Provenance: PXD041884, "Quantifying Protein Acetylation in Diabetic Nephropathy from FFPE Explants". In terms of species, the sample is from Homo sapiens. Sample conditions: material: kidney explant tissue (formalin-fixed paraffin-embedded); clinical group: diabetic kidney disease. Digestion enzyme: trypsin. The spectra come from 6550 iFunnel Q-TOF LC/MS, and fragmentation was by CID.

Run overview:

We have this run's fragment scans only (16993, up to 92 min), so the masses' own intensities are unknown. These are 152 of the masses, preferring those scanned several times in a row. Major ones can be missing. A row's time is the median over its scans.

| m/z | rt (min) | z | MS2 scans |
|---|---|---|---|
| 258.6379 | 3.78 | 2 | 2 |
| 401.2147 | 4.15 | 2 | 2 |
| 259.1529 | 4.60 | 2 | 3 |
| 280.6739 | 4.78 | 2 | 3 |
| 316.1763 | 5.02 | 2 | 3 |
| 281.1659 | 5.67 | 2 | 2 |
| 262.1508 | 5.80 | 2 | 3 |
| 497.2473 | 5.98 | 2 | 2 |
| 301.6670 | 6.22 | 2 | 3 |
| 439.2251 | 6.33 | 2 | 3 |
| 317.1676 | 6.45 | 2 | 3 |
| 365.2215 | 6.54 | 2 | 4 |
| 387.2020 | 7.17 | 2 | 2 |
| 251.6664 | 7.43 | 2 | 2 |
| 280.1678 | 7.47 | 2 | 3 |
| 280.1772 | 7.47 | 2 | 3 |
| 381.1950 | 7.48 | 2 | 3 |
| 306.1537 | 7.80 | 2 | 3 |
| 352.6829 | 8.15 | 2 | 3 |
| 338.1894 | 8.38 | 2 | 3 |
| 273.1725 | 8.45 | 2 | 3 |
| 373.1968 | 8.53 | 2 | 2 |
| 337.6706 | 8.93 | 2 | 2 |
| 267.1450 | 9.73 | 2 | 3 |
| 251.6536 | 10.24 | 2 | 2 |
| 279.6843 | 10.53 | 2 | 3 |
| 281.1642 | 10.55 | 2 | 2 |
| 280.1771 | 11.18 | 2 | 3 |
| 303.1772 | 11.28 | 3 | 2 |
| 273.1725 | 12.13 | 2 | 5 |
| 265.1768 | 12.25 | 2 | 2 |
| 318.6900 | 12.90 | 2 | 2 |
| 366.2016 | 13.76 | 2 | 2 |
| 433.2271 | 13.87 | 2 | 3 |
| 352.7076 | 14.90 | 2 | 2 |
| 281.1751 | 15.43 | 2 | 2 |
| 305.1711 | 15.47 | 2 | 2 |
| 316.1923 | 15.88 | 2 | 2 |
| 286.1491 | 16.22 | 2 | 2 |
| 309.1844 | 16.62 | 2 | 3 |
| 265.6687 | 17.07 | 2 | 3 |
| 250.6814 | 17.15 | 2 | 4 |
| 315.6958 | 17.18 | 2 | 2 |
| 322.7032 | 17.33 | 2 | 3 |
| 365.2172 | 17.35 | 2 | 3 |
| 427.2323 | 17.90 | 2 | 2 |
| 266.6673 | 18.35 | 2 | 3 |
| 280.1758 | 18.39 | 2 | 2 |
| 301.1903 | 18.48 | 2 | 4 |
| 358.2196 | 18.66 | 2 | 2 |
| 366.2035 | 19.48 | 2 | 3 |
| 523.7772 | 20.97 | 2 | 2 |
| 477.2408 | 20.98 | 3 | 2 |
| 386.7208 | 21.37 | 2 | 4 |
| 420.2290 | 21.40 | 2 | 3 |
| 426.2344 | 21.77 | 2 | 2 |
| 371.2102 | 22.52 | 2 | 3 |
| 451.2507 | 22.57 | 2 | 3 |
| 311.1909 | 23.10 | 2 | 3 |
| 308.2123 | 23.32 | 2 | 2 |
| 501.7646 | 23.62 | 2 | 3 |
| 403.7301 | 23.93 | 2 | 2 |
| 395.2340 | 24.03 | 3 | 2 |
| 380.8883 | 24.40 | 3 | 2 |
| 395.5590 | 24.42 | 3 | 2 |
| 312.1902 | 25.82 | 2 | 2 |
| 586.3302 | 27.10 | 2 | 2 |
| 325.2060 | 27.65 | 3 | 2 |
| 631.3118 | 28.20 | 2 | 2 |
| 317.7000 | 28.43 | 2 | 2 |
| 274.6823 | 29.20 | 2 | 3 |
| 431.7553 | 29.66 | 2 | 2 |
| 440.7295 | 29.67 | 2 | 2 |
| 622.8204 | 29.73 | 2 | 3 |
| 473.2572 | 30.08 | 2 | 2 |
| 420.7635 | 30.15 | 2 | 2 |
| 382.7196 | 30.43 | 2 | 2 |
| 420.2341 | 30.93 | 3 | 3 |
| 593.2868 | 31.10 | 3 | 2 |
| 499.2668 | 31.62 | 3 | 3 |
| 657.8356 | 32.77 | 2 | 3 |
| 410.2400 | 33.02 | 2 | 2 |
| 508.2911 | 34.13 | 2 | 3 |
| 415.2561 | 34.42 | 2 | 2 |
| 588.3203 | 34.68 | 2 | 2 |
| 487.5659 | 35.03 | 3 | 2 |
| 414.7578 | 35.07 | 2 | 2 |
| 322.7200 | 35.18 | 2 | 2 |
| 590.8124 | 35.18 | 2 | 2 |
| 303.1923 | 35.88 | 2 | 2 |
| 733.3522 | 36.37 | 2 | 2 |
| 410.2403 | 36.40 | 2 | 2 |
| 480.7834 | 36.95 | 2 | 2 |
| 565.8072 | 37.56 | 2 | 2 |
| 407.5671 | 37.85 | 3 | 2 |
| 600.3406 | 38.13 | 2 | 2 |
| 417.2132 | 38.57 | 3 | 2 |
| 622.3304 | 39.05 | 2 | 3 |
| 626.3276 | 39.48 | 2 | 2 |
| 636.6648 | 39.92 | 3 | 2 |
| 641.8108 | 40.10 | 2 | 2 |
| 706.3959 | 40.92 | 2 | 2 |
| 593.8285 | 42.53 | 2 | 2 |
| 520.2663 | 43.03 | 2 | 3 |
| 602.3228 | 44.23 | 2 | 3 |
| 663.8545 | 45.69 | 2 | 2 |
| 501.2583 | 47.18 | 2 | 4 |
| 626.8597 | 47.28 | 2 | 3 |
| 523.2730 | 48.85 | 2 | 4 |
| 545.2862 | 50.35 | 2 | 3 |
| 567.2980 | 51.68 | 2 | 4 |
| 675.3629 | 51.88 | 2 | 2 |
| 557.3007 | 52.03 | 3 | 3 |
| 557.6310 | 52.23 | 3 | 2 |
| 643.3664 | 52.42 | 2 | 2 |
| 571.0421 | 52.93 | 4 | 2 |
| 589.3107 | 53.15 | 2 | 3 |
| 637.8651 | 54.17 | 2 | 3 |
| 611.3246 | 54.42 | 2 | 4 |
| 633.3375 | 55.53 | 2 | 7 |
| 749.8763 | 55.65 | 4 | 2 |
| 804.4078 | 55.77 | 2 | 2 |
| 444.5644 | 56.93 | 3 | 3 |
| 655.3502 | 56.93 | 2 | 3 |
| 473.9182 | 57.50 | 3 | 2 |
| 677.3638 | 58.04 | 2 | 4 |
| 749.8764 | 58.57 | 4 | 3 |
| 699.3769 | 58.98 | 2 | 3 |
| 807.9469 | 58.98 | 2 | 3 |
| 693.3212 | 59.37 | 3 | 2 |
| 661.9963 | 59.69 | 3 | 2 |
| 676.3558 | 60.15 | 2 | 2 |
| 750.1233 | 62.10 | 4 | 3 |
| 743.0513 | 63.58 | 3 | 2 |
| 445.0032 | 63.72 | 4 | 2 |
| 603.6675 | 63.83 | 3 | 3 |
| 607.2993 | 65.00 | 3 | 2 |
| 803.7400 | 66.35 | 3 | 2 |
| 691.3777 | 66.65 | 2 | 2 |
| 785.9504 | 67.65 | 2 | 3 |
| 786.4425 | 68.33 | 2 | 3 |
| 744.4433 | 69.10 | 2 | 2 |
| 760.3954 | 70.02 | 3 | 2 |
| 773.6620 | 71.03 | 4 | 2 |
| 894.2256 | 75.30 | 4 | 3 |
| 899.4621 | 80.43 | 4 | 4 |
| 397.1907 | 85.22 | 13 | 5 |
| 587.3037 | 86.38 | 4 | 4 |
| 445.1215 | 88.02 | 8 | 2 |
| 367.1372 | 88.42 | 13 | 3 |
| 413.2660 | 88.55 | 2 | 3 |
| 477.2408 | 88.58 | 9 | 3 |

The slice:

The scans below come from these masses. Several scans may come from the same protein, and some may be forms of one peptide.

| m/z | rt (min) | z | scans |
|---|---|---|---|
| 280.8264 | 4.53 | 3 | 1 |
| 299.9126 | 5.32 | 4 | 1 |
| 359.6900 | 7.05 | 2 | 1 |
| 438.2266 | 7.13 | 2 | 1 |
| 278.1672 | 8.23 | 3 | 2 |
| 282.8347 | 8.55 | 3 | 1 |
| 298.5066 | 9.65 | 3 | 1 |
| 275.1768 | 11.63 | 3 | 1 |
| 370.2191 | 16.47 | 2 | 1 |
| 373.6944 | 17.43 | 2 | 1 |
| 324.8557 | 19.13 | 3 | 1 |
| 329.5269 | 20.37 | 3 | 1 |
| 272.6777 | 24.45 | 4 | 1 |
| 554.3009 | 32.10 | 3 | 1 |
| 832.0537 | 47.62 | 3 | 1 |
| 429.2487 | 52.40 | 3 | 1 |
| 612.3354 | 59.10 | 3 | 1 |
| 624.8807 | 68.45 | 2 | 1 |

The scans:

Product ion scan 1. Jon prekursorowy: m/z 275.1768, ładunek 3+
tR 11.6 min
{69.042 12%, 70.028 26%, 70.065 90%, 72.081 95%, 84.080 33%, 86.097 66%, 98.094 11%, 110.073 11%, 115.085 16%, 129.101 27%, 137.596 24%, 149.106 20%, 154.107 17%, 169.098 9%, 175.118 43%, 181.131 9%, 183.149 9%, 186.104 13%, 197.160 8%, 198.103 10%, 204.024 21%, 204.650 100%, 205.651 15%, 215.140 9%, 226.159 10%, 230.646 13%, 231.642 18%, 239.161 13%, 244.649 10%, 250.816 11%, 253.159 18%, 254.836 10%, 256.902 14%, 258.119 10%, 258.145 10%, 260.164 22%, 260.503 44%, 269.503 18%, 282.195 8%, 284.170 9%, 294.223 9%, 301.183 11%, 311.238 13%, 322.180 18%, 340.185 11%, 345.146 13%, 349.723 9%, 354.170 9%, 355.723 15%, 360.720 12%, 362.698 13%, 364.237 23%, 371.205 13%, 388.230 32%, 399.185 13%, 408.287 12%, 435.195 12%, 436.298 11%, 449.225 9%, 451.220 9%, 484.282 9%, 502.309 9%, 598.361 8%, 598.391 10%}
Peaks accounted for:
175.12 → y1 +R
137.60 → y2²⁺ +V
388.23 → y3 +N
598.36 → y5 +PI
226.16 → b2 +PK
436.30 → b4 +PI
371.21 → y3-NH3
186.10 → y3-NH3²⁺
484.28 → y4-NH3
269.50 → p-NH3³⁺
70.07 → imm. P
72.08 → imm. V
84.08 → imm. K-NH3
86.10 → imm. L/I
Ranking:
- PKPINVR	likely, 80%

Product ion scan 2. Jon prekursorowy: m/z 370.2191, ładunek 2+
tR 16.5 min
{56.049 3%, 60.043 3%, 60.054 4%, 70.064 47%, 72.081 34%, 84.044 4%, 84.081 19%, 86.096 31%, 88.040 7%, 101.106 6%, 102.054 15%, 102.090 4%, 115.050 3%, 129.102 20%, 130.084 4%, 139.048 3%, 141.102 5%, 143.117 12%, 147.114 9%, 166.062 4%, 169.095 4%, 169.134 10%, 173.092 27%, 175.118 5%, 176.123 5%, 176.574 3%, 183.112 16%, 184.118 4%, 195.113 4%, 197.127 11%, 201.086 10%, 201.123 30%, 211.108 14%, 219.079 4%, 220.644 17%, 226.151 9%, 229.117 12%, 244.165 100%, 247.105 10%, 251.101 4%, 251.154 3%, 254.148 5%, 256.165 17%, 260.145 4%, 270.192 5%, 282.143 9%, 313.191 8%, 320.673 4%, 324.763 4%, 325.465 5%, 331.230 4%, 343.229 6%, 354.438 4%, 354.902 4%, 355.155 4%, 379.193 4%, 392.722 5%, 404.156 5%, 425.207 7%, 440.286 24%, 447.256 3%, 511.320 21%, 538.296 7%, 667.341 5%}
Peaks accounted for:
147.11 → y1 +K
244.17 → y2 +P
343.23 → y3 +V
440.29 → y4 +P
220.64 → y4²⁺
511.32 → y5 +A
256.17 → y5²⁺
229.12 → b2 +EV
129.10 → y1-H2O
130.08 → y1-NH3
211.11 → b2-H2O
282.14 → b3-H2O
379.19 → b4-H2O
102.05 → a1
201.12 → a2
141.10 → internal AP-CO
169.10 → internal AP
169.13 → internal PV-CO
197.13 → internal PV
70.06 → imm. P
72.08 → imm. V
84.04 → imm. E-H2O
84.08 → imm. K-NH3
101.11 → imm. K
Ranking:
- EVAPVPK	near certain, 98%

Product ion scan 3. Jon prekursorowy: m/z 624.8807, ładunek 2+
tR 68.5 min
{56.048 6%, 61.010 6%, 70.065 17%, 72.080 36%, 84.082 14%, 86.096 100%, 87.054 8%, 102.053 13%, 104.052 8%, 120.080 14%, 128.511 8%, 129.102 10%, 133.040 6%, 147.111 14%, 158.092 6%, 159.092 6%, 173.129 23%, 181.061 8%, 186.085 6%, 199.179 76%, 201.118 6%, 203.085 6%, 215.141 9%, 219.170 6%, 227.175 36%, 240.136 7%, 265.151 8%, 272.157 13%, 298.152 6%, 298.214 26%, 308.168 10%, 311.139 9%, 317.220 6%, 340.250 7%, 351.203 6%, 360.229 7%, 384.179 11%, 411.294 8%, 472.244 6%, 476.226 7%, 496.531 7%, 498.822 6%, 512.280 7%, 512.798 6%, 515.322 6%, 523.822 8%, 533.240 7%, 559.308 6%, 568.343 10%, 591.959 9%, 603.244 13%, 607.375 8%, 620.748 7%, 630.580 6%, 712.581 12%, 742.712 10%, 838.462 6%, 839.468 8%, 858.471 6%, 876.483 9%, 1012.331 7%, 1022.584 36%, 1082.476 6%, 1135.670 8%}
Peaks accounted for:
147.11 → y1 +K
838.46 → y7
1022.58 → y9 +AL
1135.67 → y10 +I
568.34 → y10²⁺
227.18 → b2 +LI
298.21 → b3 +A
411.29 → b4 +L
129.10 → y1-H2O
199.18 → a2
72.08 → imm. V
84.08 → imm. K-NH3
86.10 → imm. L/I
Ranking:
- LIALLEVLSQK plus a sodium ion in place of a proton (+21.982 Da), site not determined	very likely, 90%

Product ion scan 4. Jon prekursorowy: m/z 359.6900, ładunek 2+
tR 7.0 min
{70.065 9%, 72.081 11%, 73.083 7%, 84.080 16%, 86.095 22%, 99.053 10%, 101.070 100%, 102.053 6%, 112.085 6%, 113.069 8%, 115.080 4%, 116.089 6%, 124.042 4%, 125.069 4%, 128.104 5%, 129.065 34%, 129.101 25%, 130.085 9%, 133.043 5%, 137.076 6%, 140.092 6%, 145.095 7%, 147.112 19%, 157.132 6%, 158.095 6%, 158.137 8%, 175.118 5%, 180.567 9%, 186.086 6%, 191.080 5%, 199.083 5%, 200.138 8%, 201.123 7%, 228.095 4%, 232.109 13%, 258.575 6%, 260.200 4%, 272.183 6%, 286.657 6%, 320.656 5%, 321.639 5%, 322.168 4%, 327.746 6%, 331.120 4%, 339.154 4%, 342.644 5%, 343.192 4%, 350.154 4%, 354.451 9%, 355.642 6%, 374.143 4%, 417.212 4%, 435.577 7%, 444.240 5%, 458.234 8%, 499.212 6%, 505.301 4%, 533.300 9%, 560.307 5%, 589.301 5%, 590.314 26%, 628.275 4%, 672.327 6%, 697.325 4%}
Peaks accounted for:
147.11 → y1 +K
260.20 → y2 +L
533.30 → y5 +SGE
590.31 → y6 +G
129.07 → b2 +GA
186.09 → b3 +G
129.10 → y1-H2O
130.09 → y1-NH3
286.66 → y6-H2O²⁺
322.17 → y7-H2O²⁺
101.07 → a2
158.10 → a3
84.08 → imm. K-NH3
86.10 → imm. L/I
Ranking:
- GAGSGELK	very likely, 85%

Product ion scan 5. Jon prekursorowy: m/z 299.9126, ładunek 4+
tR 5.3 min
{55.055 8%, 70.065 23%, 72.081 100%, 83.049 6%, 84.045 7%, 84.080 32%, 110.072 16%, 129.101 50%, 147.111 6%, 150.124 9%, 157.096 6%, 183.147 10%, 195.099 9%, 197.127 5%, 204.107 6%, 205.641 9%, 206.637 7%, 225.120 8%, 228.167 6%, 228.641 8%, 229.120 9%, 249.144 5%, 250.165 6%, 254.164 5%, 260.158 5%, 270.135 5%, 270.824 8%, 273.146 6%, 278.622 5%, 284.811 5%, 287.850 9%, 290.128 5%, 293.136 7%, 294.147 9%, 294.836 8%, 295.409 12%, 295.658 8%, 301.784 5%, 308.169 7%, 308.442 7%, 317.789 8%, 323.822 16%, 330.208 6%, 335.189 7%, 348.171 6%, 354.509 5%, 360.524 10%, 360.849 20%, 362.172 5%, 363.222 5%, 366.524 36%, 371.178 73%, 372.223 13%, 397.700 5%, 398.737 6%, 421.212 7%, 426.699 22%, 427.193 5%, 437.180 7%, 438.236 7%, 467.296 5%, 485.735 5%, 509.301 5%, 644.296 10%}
Peaks accounted for:
147.11 → y1 +K
644.30 → y6
371.18 → y7²⁺ +P
323.82 → y9³⁺ +VE
366.52 → y10³⁺ +K
228.17 → b2 +VK
228.64 → b4²⁺ +VE
129.10 → y1-H2O
270.14 → y5-H2O²⁺
362.17 → y7-H2O²⁺
426.70 → y8-H2O²⁺
427.19 → y8-NH3²⁺
295.41 → p-H2O⁴⁺
295.66 → p-NH3⁴⁺
70.07 → imm. P
72.08 → imm. V
84.05 → imm. E-H2O
84.08 → imm. K-NH3
110.07 → imm. H
Ranking:
- VKVEPSHDASK	very likely, 85%

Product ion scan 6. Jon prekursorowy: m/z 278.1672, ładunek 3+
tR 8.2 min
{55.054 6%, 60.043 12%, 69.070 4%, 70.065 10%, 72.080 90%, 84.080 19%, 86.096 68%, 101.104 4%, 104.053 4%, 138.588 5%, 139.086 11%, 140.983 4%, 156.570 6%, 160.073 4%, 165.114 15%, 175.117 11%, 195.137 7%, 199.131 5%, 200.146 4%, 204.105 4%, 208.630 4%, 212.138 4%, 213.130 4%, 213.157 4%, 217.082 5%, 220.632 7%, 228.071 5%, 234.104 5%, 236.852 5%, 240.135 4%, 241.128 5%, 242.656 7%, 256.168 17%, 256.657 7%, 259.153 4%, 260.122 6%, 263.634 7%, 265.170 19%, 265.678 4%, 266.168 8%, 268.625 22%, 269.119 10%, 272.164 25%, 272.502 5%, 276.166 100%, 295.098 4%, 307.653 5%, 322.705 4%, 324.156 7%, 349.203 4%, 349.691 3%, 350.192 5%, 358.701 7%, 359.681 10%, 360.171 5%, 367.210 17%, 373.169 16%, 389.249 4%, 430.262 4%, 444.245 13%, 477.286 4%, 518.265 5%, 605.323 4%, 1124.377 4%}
Peaks accounted for:
175.12 → y1 +R
276.17 → y2 +T
138.59 → y2²⁺
389.25 → y3 +I
605.32 → y5 +ES
367.21 → y6²⁺ +K
444.25 → b4
358.70 → y6-NH3²⁺
272.16 → p-H2O³⁺
217.08 → internal ES
60.04 → imm. S
72.08 → imm. V
84.08 → imm. K-NH3
86.10 → imm. L/I
Ranking:
- VKESITR	very likely, 95%

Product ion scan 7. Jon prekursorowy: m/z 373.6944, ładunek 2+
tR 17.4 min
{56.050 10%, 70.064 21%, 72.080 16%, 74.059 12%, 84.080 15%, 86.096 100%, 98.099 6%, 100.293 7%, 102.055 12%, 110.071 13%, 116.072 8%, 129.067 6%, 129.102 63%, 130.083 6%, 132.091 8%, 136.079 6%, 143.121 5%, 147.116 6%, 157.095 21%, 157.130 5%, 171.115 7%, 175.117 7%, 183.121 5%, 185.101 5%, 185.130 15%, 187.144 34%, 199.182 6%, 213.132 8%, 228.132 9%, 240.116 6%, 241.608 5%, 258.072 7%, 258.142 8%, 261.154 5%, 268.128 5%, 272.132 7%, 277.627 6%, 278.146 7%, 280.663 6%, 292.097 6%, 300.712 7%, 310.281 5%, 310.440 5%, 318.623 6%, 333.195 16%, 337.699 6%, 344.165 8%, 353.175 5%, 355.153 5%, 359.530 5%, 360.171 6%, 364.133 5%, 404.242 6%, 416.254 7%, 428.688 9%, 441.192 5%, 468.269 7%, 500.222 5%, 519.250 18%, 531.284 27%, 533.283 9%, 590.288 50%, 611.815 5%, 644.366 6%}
Peaks accounted for:
175.12 → y1 +R
519.25 → y4 +DQT
590.29 → y5 +A
157.10 → b2 +GV
228.13 → b3 +A
129.10 → a2
72.08 → imm. V
74.06 → imm. T
Ranking:
- GVADQTR	likely, 70%

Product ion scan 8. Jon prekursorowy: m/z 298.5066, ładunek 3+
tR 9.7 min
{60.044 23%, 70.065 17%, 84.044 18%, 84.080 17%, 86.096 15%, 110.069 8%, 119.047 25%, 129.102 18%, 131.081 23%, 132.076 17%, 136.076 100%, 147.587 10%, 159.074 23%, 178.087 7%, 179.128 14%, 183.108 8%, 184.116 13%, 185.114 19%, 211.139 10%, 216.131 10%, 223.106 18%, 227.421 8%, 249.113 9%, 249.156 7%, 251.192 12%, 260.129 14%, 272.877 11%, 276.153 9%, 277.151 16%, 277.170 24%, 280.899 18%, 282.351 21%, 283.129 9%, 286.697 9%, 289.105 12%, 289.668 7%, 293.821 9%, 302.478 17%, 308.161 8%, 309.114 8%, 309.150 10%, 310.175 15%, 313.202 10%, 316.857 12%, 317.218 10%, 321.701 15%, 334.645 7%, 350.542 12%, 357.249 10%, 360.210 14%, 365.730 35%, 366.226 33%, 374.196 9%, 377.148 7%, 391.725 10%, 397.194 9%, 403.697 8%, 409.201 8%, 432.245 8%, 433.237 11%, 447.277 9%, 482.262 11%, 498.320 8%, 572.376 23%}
Peaks accounted for:
357.25 → y3 +PLK
179.13 → y3²⁺
572.38 → y5 +SK
286.70 → y5²⁺
365.73 → y7²⁺ +SA
129.10 → y1-H2O
313.20 → y6-H2O²⁺
260.13 → b5-H2O²⁺
309.15 → b6-NH3²⁺
223.11 → a2
60.04 → imm. S
70.07 → imm. P
84.08 → imm. K-NH3
86.10 → imm. L/I
136.08 → imm. Y
Ranking:
- YSASKPLK	likely, 65%

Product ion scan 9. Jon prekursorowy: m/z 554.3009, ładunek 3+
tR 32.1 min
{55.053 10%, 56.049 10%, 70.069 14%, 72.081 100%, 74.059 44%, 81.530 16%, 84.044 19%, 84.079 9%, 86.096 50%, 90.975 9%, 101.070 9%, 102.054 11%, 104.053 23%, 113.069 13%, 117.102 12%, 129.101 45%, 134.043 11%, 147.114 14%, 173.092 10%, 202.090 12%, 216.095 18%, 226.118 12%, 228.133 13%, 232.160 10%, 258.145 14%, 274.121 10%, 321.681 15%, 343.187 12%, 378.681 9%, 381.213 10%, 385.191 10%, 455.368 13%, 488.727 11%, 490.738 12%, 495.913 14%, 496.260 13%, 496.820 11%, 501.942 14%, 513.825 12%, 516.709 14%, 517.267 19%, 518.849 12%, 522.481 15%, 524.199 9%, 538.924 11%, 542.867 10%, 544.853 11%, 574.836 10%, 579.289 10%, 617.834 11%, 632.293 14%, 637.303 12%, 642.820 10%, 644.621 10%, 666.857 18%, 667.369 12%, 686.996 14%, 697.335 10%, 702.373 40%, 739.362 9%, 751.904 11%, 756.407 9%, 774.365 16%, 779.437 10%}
Peaks accounted for: none made
Ranking: not identified

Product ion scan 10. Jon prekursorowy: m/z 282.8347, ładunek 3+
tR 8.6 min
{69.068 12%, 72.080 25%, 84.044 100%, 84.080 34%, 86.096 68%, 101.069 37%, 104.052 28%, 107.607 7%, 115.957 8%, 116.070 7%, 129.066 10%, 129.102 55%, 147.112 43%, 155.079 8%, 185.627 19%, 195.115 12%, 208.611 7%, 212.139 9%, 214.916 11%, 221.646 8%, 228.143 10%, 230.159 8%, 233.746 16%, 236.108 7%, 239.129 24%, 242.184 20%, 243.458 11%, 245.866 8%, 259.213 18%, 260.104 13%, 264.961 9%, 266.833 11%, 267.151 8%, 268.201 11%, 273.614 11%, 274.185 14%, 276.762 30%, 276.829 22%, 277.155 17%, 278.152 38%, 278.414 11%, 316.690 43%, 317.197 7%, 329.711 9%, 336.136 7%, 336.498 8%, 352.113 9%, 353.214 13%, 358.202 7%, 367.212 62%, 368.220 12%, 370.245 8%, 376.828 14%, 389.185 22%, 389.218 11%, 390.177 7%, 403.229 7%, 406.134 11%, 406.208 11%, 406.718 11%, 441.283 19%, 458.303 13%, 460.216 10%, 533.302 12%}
Peaks accounted for:
147.11 → y1 +K
278.15 → y2 +M
406.21 → y3 +Q
239.13 → y4²⁺ +A
242.18 → b2 +KL
370.25 → b3 +Q
185.63 → b3²⁺
441.28 → b4 +A
129.10 → y1-H2O
389.19 → y3-NH3
460.22 → y4-NH3
353.21 → b3-NH3
212.14 → b4-H2O²⁺
276.83 → p-H2O³⁺
277.16 → p-NH3³⁺
84.04 → imm. Q-NH3
84.08 → imm. K-NH3
86.10 → imm. L/I
101.07 → imm. Q
104.05 → imm. M
Ranking:
- KLQAQMK	near certain, 98%

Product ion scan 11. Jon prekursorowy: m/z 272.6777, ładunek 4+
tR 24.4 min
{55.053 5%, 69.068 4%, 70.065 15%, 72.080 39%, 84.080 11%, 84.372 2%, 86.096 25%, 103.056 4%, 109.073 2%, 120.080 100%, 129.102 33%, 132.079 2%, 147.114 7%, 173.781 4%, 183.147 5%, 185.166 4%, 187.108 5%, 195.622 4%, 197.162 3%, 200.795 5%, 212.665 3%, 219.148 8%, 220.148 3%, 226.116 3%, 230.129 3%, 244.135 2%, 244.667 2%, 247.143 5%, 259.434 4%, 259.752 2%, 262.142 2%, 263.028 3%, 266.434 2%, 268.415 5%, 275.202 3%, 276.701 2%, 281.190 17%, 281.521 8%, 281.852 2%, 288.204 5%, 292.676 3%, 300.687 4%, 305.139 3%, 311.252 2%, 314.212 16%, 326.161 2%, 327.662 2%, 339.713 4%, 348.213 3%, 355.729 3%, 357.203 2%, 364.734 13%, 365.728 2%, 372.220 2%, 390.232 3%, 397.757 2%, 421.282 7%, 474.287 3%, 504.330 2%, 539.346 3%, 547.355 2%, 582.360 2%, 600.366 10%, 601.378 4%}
Peaks accounted for:
147.11 → y1 +K
390.23 → y3 +DK
195.62 → y3²⁺
600.37 → y5 +PI
300.69 → y5²⁺
200.80 → y5³⁺
364.73 → y6²⁺ +K
421.28 → y7²⁺ +I
281.19 → y7³⁺
314.21 → y8³⁺ +V
247.14 → b2 +FV
244.67 → b4²⁺ +IK
129.10 → y1-H2O
372.22 → y3-H2O
187.11 → y3-NH3²⁺
582.36 → y5-H2O
355.73 → y6-H2O²⁺
219.15 → a2
70.07 → imm. P
72.08 → imm. V
84.08 → imm. K-NH3
86.10 → imm. L/I
120.08 → imm. F
Ranking:
- FVIKPIDKK	very likely, 95%

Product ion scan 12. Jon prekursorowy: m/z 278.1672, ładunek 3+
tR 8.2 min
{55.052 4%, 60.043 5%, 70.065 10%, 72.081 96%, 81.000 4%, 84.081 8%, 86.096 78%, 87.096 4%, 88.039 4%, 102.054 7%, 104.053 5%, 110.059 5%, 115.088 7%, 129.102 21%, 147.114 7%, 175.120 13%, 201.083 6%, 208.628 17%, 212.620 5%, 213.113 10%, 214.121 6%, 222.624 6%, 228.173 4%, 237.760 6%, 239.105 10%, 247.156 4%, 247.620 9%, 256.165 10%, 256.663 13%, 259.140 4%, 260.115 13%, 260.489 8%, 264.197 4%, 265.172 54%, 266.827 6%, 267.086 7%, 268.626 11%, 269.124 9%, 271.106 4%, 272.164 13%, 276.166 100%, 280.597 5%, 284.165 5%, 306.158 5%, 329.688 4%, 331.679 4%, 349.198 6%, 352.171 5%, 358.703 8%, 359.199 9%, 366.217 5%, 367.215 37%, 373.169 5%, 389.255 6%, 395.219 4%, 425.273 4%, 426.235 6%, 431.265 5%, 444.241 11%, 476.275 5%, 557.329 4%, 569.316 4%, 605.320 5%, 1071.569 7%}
The same precursor as scan 6 and at about the same time. Recurring here: that scan's b4, y1, y2, y3, y5 and y6²⁺.
Peaks accounted for:
175.12 → y1 +R
276.17 → y2 +T
389.26 → y3 +I
476.28 → y4 +S
605.32 → y5 +E
367.22 → y6²⁺ +K
228.17 → b2 +VK
444.24 → b4 +ES
222.62 → b4²⁺
557.33 → b5 +I
329.69 → b6²⁺ +T
259.14 → y2-NH3
358.70 → y6-NH3²⁺
426.24 → b4-H2O
272.16 → p-H2O³⁺
72.08 → imm. V
84.08 → imm. K-NH3
86.10 → imm. L/I
102.05 → imm. E
Ranking:
- VKESITR	near certain, 99%

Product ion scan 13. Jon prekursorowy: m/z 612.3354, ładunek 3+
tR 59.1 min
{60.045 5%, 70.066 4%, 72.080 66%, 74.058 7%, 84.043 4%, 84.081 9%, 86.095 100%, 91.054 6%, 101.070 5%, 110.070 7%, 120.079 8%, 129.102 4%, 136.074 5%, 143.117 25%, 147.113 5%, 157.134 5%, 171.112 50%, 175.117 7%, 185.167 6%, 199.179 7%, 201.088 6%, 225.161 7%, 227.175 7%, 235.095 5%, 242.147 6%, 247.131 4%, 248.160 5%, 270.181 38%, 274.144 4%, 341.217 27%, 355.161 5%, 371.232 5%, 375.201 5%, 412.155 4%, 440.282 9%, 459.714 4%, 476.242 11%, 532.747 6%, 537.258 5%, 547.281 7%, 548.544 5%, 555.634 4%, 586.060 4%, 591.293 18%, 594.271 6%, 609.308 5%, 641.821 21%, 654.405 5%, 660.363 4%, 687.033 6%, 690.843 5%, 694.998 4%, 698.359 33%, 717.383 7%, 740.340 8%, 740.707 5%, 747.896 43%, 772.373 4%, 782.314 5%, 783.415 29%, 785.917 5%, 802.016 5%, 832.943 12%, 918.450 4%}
Peaks accounted for: none made
Ranking: unassigned

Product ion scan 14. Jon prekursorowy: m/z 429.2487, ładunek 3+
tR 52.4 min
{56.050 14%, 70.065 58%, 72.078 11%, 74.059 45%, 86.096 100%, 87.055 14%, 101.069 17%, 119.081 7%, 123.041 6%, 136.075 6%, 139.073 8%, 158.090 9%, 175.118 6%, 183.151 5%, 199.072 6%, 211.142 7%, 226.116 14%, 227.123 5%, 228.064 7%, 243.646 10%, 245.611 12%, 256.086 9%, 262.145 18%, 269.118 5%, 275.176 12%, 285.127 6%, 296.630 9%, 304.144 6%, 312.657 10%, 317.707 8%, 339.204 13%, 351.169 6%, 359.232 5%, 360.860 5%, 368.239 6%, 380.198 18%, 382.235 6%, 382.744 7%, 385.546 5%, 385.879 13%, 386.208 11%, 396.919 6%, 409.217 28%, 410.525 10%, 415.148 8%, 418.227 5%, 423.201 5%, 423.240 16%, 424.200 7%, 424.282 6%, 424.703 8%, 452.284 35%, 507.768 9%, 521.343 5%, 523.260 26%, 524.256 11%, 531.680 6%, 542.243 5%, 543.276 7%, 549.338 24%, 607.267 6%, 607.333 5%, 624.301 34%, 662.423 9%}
Peaks accounted for:
175.12 → y1 +R
409.22 → y3 +FS
523.26 → y4 +N
624.30 → y5 +T
312.66 → y5²⁺
211.14 → b2 +LP
339.20 → b3 +Q
452.28 → b4 +L
549.34 → b5 +P
662.42 → b6 +I
158.09 → y1-NH3
304.14 → y5-NH3²⁺
521.34 → a5
423.24 → p-H2O³⁺
226.12 → internal PQ
70.07 → imm. P
74.06 → imm. T
86.10 → imm. L/I
87.06 → imm. N
101.07 → imm. Q
Ranking:
- LPQLPITNFSR	near certain, 99%

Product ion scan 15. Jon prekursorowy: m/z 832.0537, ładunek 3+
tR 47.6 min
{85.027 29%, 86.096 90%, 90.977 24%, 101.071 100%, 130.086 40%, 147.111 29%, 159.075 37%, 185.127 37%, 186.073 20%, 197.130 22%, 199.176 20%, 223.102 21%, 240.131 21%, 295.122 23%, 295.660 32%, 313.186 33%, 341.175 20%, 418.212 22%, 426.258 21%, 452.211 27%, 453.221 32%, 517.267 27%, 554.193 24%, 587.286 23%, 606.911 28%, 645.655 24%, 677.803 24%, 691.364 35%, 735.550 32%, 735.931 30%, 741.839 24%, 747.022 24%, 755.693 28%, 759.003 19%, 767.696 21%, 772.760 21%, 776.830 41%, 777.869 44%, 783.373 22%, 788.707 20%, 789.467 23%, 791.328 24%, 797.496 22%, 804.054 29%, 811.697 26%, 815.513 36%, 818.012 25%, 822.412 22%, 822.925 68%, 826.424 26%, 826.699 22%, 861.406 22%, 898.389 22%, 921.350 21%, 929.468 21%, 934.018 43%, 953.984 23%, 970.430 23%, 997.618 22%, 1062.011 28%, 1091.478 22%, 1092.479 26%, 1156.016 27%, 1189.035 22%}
Peaks accounted for: none made
Ranking: no confident match

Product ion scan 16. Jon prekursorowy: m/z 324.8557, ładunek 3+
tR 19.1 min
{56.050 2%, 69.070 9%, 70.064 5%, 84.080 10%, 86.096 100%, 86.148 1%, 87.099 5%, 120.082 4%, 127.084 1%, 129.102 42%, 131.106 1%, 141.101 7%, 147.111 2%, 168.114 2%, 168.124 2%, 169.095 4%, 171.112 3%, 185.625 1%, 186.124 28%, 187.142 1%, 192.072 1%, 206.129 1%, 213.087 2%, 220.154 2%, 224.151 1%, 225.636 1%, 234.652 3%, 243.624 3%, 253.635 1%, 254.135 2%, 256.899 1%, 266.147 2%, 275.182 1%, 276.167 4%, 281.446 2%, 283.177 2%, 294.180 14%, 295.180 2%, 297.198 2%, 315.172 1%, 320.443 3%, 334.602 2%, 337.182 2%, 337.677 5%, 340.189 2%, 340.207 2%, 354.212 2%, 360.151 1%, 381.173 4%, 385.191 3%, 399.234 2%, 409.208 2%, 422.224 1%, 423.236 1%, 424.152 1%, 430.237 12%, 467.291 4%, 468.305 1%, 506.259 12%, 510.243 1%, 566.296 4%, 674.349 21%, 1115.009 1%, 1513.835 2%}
Peaks accounted for:
147.11 → y1 +K
294.18 → y2 +F
409.21 → y3 +D
506.26 → y4 +P
253.64 → y4²⁺
674.35 → y6 +PA
337.68 → y6²⁺
430.24 → y8²⁺ +GK
171.11 → b2 +IG
467.29 → b5 +KPA
340.19 → b7²⁺ +PD
129.10 → y1-H2O
141.10 → b3-H2O²⁺
225.64 → b5-NH3²⁺
169.10 → internal PA
186.12 → internal GK
213.09 → internal PD
266.15 → internal PAP
283.18 → internal GKP
354.21 → internal GKPA
360.15 → internal PDF
381.17 → internal PAPD
70.06 → imm. P
84.08 → imm. K-NH3
86.10 → imm. L/I
120.08 → imm. F
87.10 → imm. L/I iso1
Ranking:
- IGKPAPDFK	near certain, 99%

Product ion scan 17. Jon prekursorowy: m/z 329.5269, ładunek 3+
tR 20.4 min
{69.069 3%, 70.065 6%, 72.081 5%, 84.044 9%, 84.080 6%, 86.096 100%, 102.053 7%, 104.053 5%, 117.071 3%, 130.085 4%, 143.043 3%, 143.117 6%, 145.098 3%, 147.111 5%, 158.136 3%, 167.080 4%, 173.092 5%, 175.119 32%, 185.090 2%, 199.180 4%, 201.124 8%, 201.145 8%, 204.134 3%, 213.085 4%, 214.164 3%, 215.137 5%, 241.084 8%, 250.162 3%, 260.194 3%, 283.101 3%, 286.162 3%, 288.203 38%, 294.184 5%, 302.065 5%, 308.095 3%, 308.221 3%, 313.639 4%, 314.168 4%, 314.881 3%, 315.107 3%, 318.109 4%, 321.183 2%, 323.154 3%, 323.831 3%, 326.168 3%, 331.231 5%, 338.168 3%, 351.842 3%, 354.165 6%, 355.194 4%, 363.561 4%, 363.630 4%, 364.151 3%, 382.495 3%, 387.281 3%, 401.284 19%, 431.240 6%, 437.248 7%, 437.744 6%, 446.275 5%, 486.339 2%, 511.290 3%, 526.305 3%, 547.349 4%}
Peaks accounted for: none made
Ranking: unknown

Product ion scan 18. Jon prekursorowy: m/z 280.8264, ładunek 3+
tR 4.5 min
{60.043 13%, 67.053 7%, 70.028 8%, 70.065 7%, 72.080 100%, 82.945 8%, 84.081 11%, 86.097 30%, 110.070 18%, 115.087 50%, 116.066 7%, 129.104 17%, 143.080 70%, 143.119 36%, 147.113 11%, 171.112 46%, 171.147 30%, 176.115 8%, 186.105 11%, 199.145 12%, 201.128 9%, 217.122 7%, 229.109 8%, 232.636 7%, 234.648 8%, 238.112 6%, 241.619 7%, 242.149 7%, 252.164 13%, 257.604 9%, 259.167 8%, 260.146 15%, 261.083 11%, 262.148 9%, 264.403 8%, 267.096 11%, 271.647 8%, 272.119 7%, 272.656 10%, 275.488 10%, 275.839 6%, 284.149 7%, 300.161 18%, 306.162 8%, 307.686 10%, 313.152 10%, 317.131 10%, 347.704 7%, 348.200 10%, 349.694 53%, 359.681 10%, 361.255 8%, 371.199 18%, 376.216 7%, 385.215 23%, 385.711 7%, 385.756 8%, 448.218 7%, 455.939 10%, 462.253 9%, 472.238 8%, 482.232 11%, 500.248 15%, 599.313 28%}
Peaks accounted for:
147.11 → y1 +K
371.20 → y3 +SH
186.11 → y3²⁺
500.25 → y4 +E
599.31 → y5 +V
300.16 → y5²⁺
349.69 → y6²⁺ +V
385.22 → y7²⁺ +A
143.08 → b2 +AA
242.15 → b3 +V
482.23 → y4-H2O
241.62 → y4-H2O²⁺
115.09 → a2
143.12 → internal AV-CO
171.11 → internal AV
171.15 → internal VV-CO
199.15 → internal VV
72.08 → imm. V
84.08 → imm. K-NH3
110.07 → imm. H
Ranking:
- AAVVESHK	very likely, 90%

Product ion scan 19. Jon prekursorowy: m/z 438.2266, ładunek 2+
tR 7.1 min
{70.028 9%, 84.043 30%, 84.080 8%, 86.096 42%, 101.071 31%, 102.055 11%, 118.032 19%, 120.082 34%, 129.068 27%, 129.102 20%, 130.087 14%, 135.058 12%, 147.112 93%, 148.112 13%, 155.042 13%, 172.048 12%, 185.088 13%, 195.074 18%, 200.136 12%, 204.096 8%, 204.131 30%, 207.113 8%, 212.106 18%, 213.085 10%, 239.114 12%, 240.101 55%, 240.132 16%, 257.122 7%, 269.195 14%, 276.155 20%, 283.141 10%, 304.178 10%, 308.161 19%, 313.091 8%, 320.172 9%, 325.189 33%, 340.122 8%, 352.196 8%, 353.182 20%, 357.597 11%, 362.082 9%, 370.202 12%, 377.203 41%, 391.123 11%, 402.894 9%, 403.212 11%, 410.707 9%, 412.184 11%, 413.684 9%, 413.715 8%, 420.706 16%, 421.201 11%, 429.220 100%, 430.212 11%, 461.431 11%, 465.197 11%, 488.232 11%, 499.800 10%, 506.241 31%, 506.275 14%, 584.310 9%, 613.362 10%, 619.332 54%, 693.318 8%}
Peaks accounted for:
147.11 → y1 +K
276.16 → y2 +E
377.20 → y3 +T
506.24 → y4 +E
619.33 → y5 +L
257.12 → b2 +QQ
370.20 → b3 +L
129.10 → y1-H2O
130.09 → y1-NH3
488.23 → y4-H2O
239.11 → b2-H2O
240.10 → b2-NH3
352.20 → b3-H2O
353.18 → b3-NH3
101.07 → a1
429.22 → p-H2O²⁺
84.04 → imm. E-H2O
84.08 → imm. K-NH3
86.10 → imm. L/I
102.06 → imm. E
Ranking:
- QQLETEK	near certain, 99%

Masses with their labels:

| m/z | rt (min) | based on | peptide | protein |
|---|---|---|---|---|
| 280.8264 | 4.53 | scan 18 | AAVVESHK | GSR |
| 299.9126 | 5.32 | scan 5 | VKVEPSHDASK | FLNA |
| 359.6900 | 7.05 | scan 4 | GAGSGELK | FLNA (or a close relative) |
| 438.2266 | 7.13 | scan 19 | QQLETEK | EZR |
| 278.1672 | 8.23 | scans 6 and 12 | VKESITR | FLNA (or a close relative) |
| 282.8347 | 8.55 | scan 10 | KLQAQMK | MYH9 (or a close relative) |
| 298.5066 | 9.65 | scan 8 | YSASKPLK (uncertain) | AHCY, if the peptide is right |
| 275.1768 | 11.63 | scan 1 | PKPINVR (uncertain) | EZR (or a close relative), if the peptide is right |
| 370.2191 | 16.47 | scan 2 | EVAPVPK | QPRT |
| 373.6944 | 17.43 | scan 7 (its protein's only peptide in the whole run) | GVADQTR (uncertain) | CCDC102A, if the peptide is right (rests on one peptide) |
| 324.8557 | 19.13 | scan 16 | IGKPAPDFK | PRDX2 |
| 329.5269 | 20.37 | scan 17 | unassigned | - |
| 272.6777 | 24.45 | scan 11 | FVIKPIDKK | EZR (or a close relative) |
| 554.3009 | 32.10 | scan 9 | unassigned | - |
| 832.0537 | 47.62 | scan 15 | unassigned | - |
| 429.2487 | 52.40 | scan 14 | LPQLPITNFSR | FLNA |
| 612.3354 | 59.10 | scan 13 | unassigned | - |
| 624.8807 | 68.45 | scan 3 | LIALLEVLSQK and a sodium ion in place of a proton (+21.982 Da), position not fixed by the fragments | FLNA (or a close relative) |

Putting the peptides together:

- Scans 3, 4, 5, 6, 12 and 14: 5 peptides of Filamin-A (FLNA, P21333). These scans cover residues 77-87, 180-190, 509-516, 864-874 and 2140-2146 of its 2647 residues. 3 of the peptides could also come from a close relative.
- Scans 11 and 19: 2 peptides of Ezrin (EZR, P15311). These scans cover residues 255-263 and 321-327 of its 586 residues. 1 of the peptides could also come from a close relative. Scan 1 may belong here too.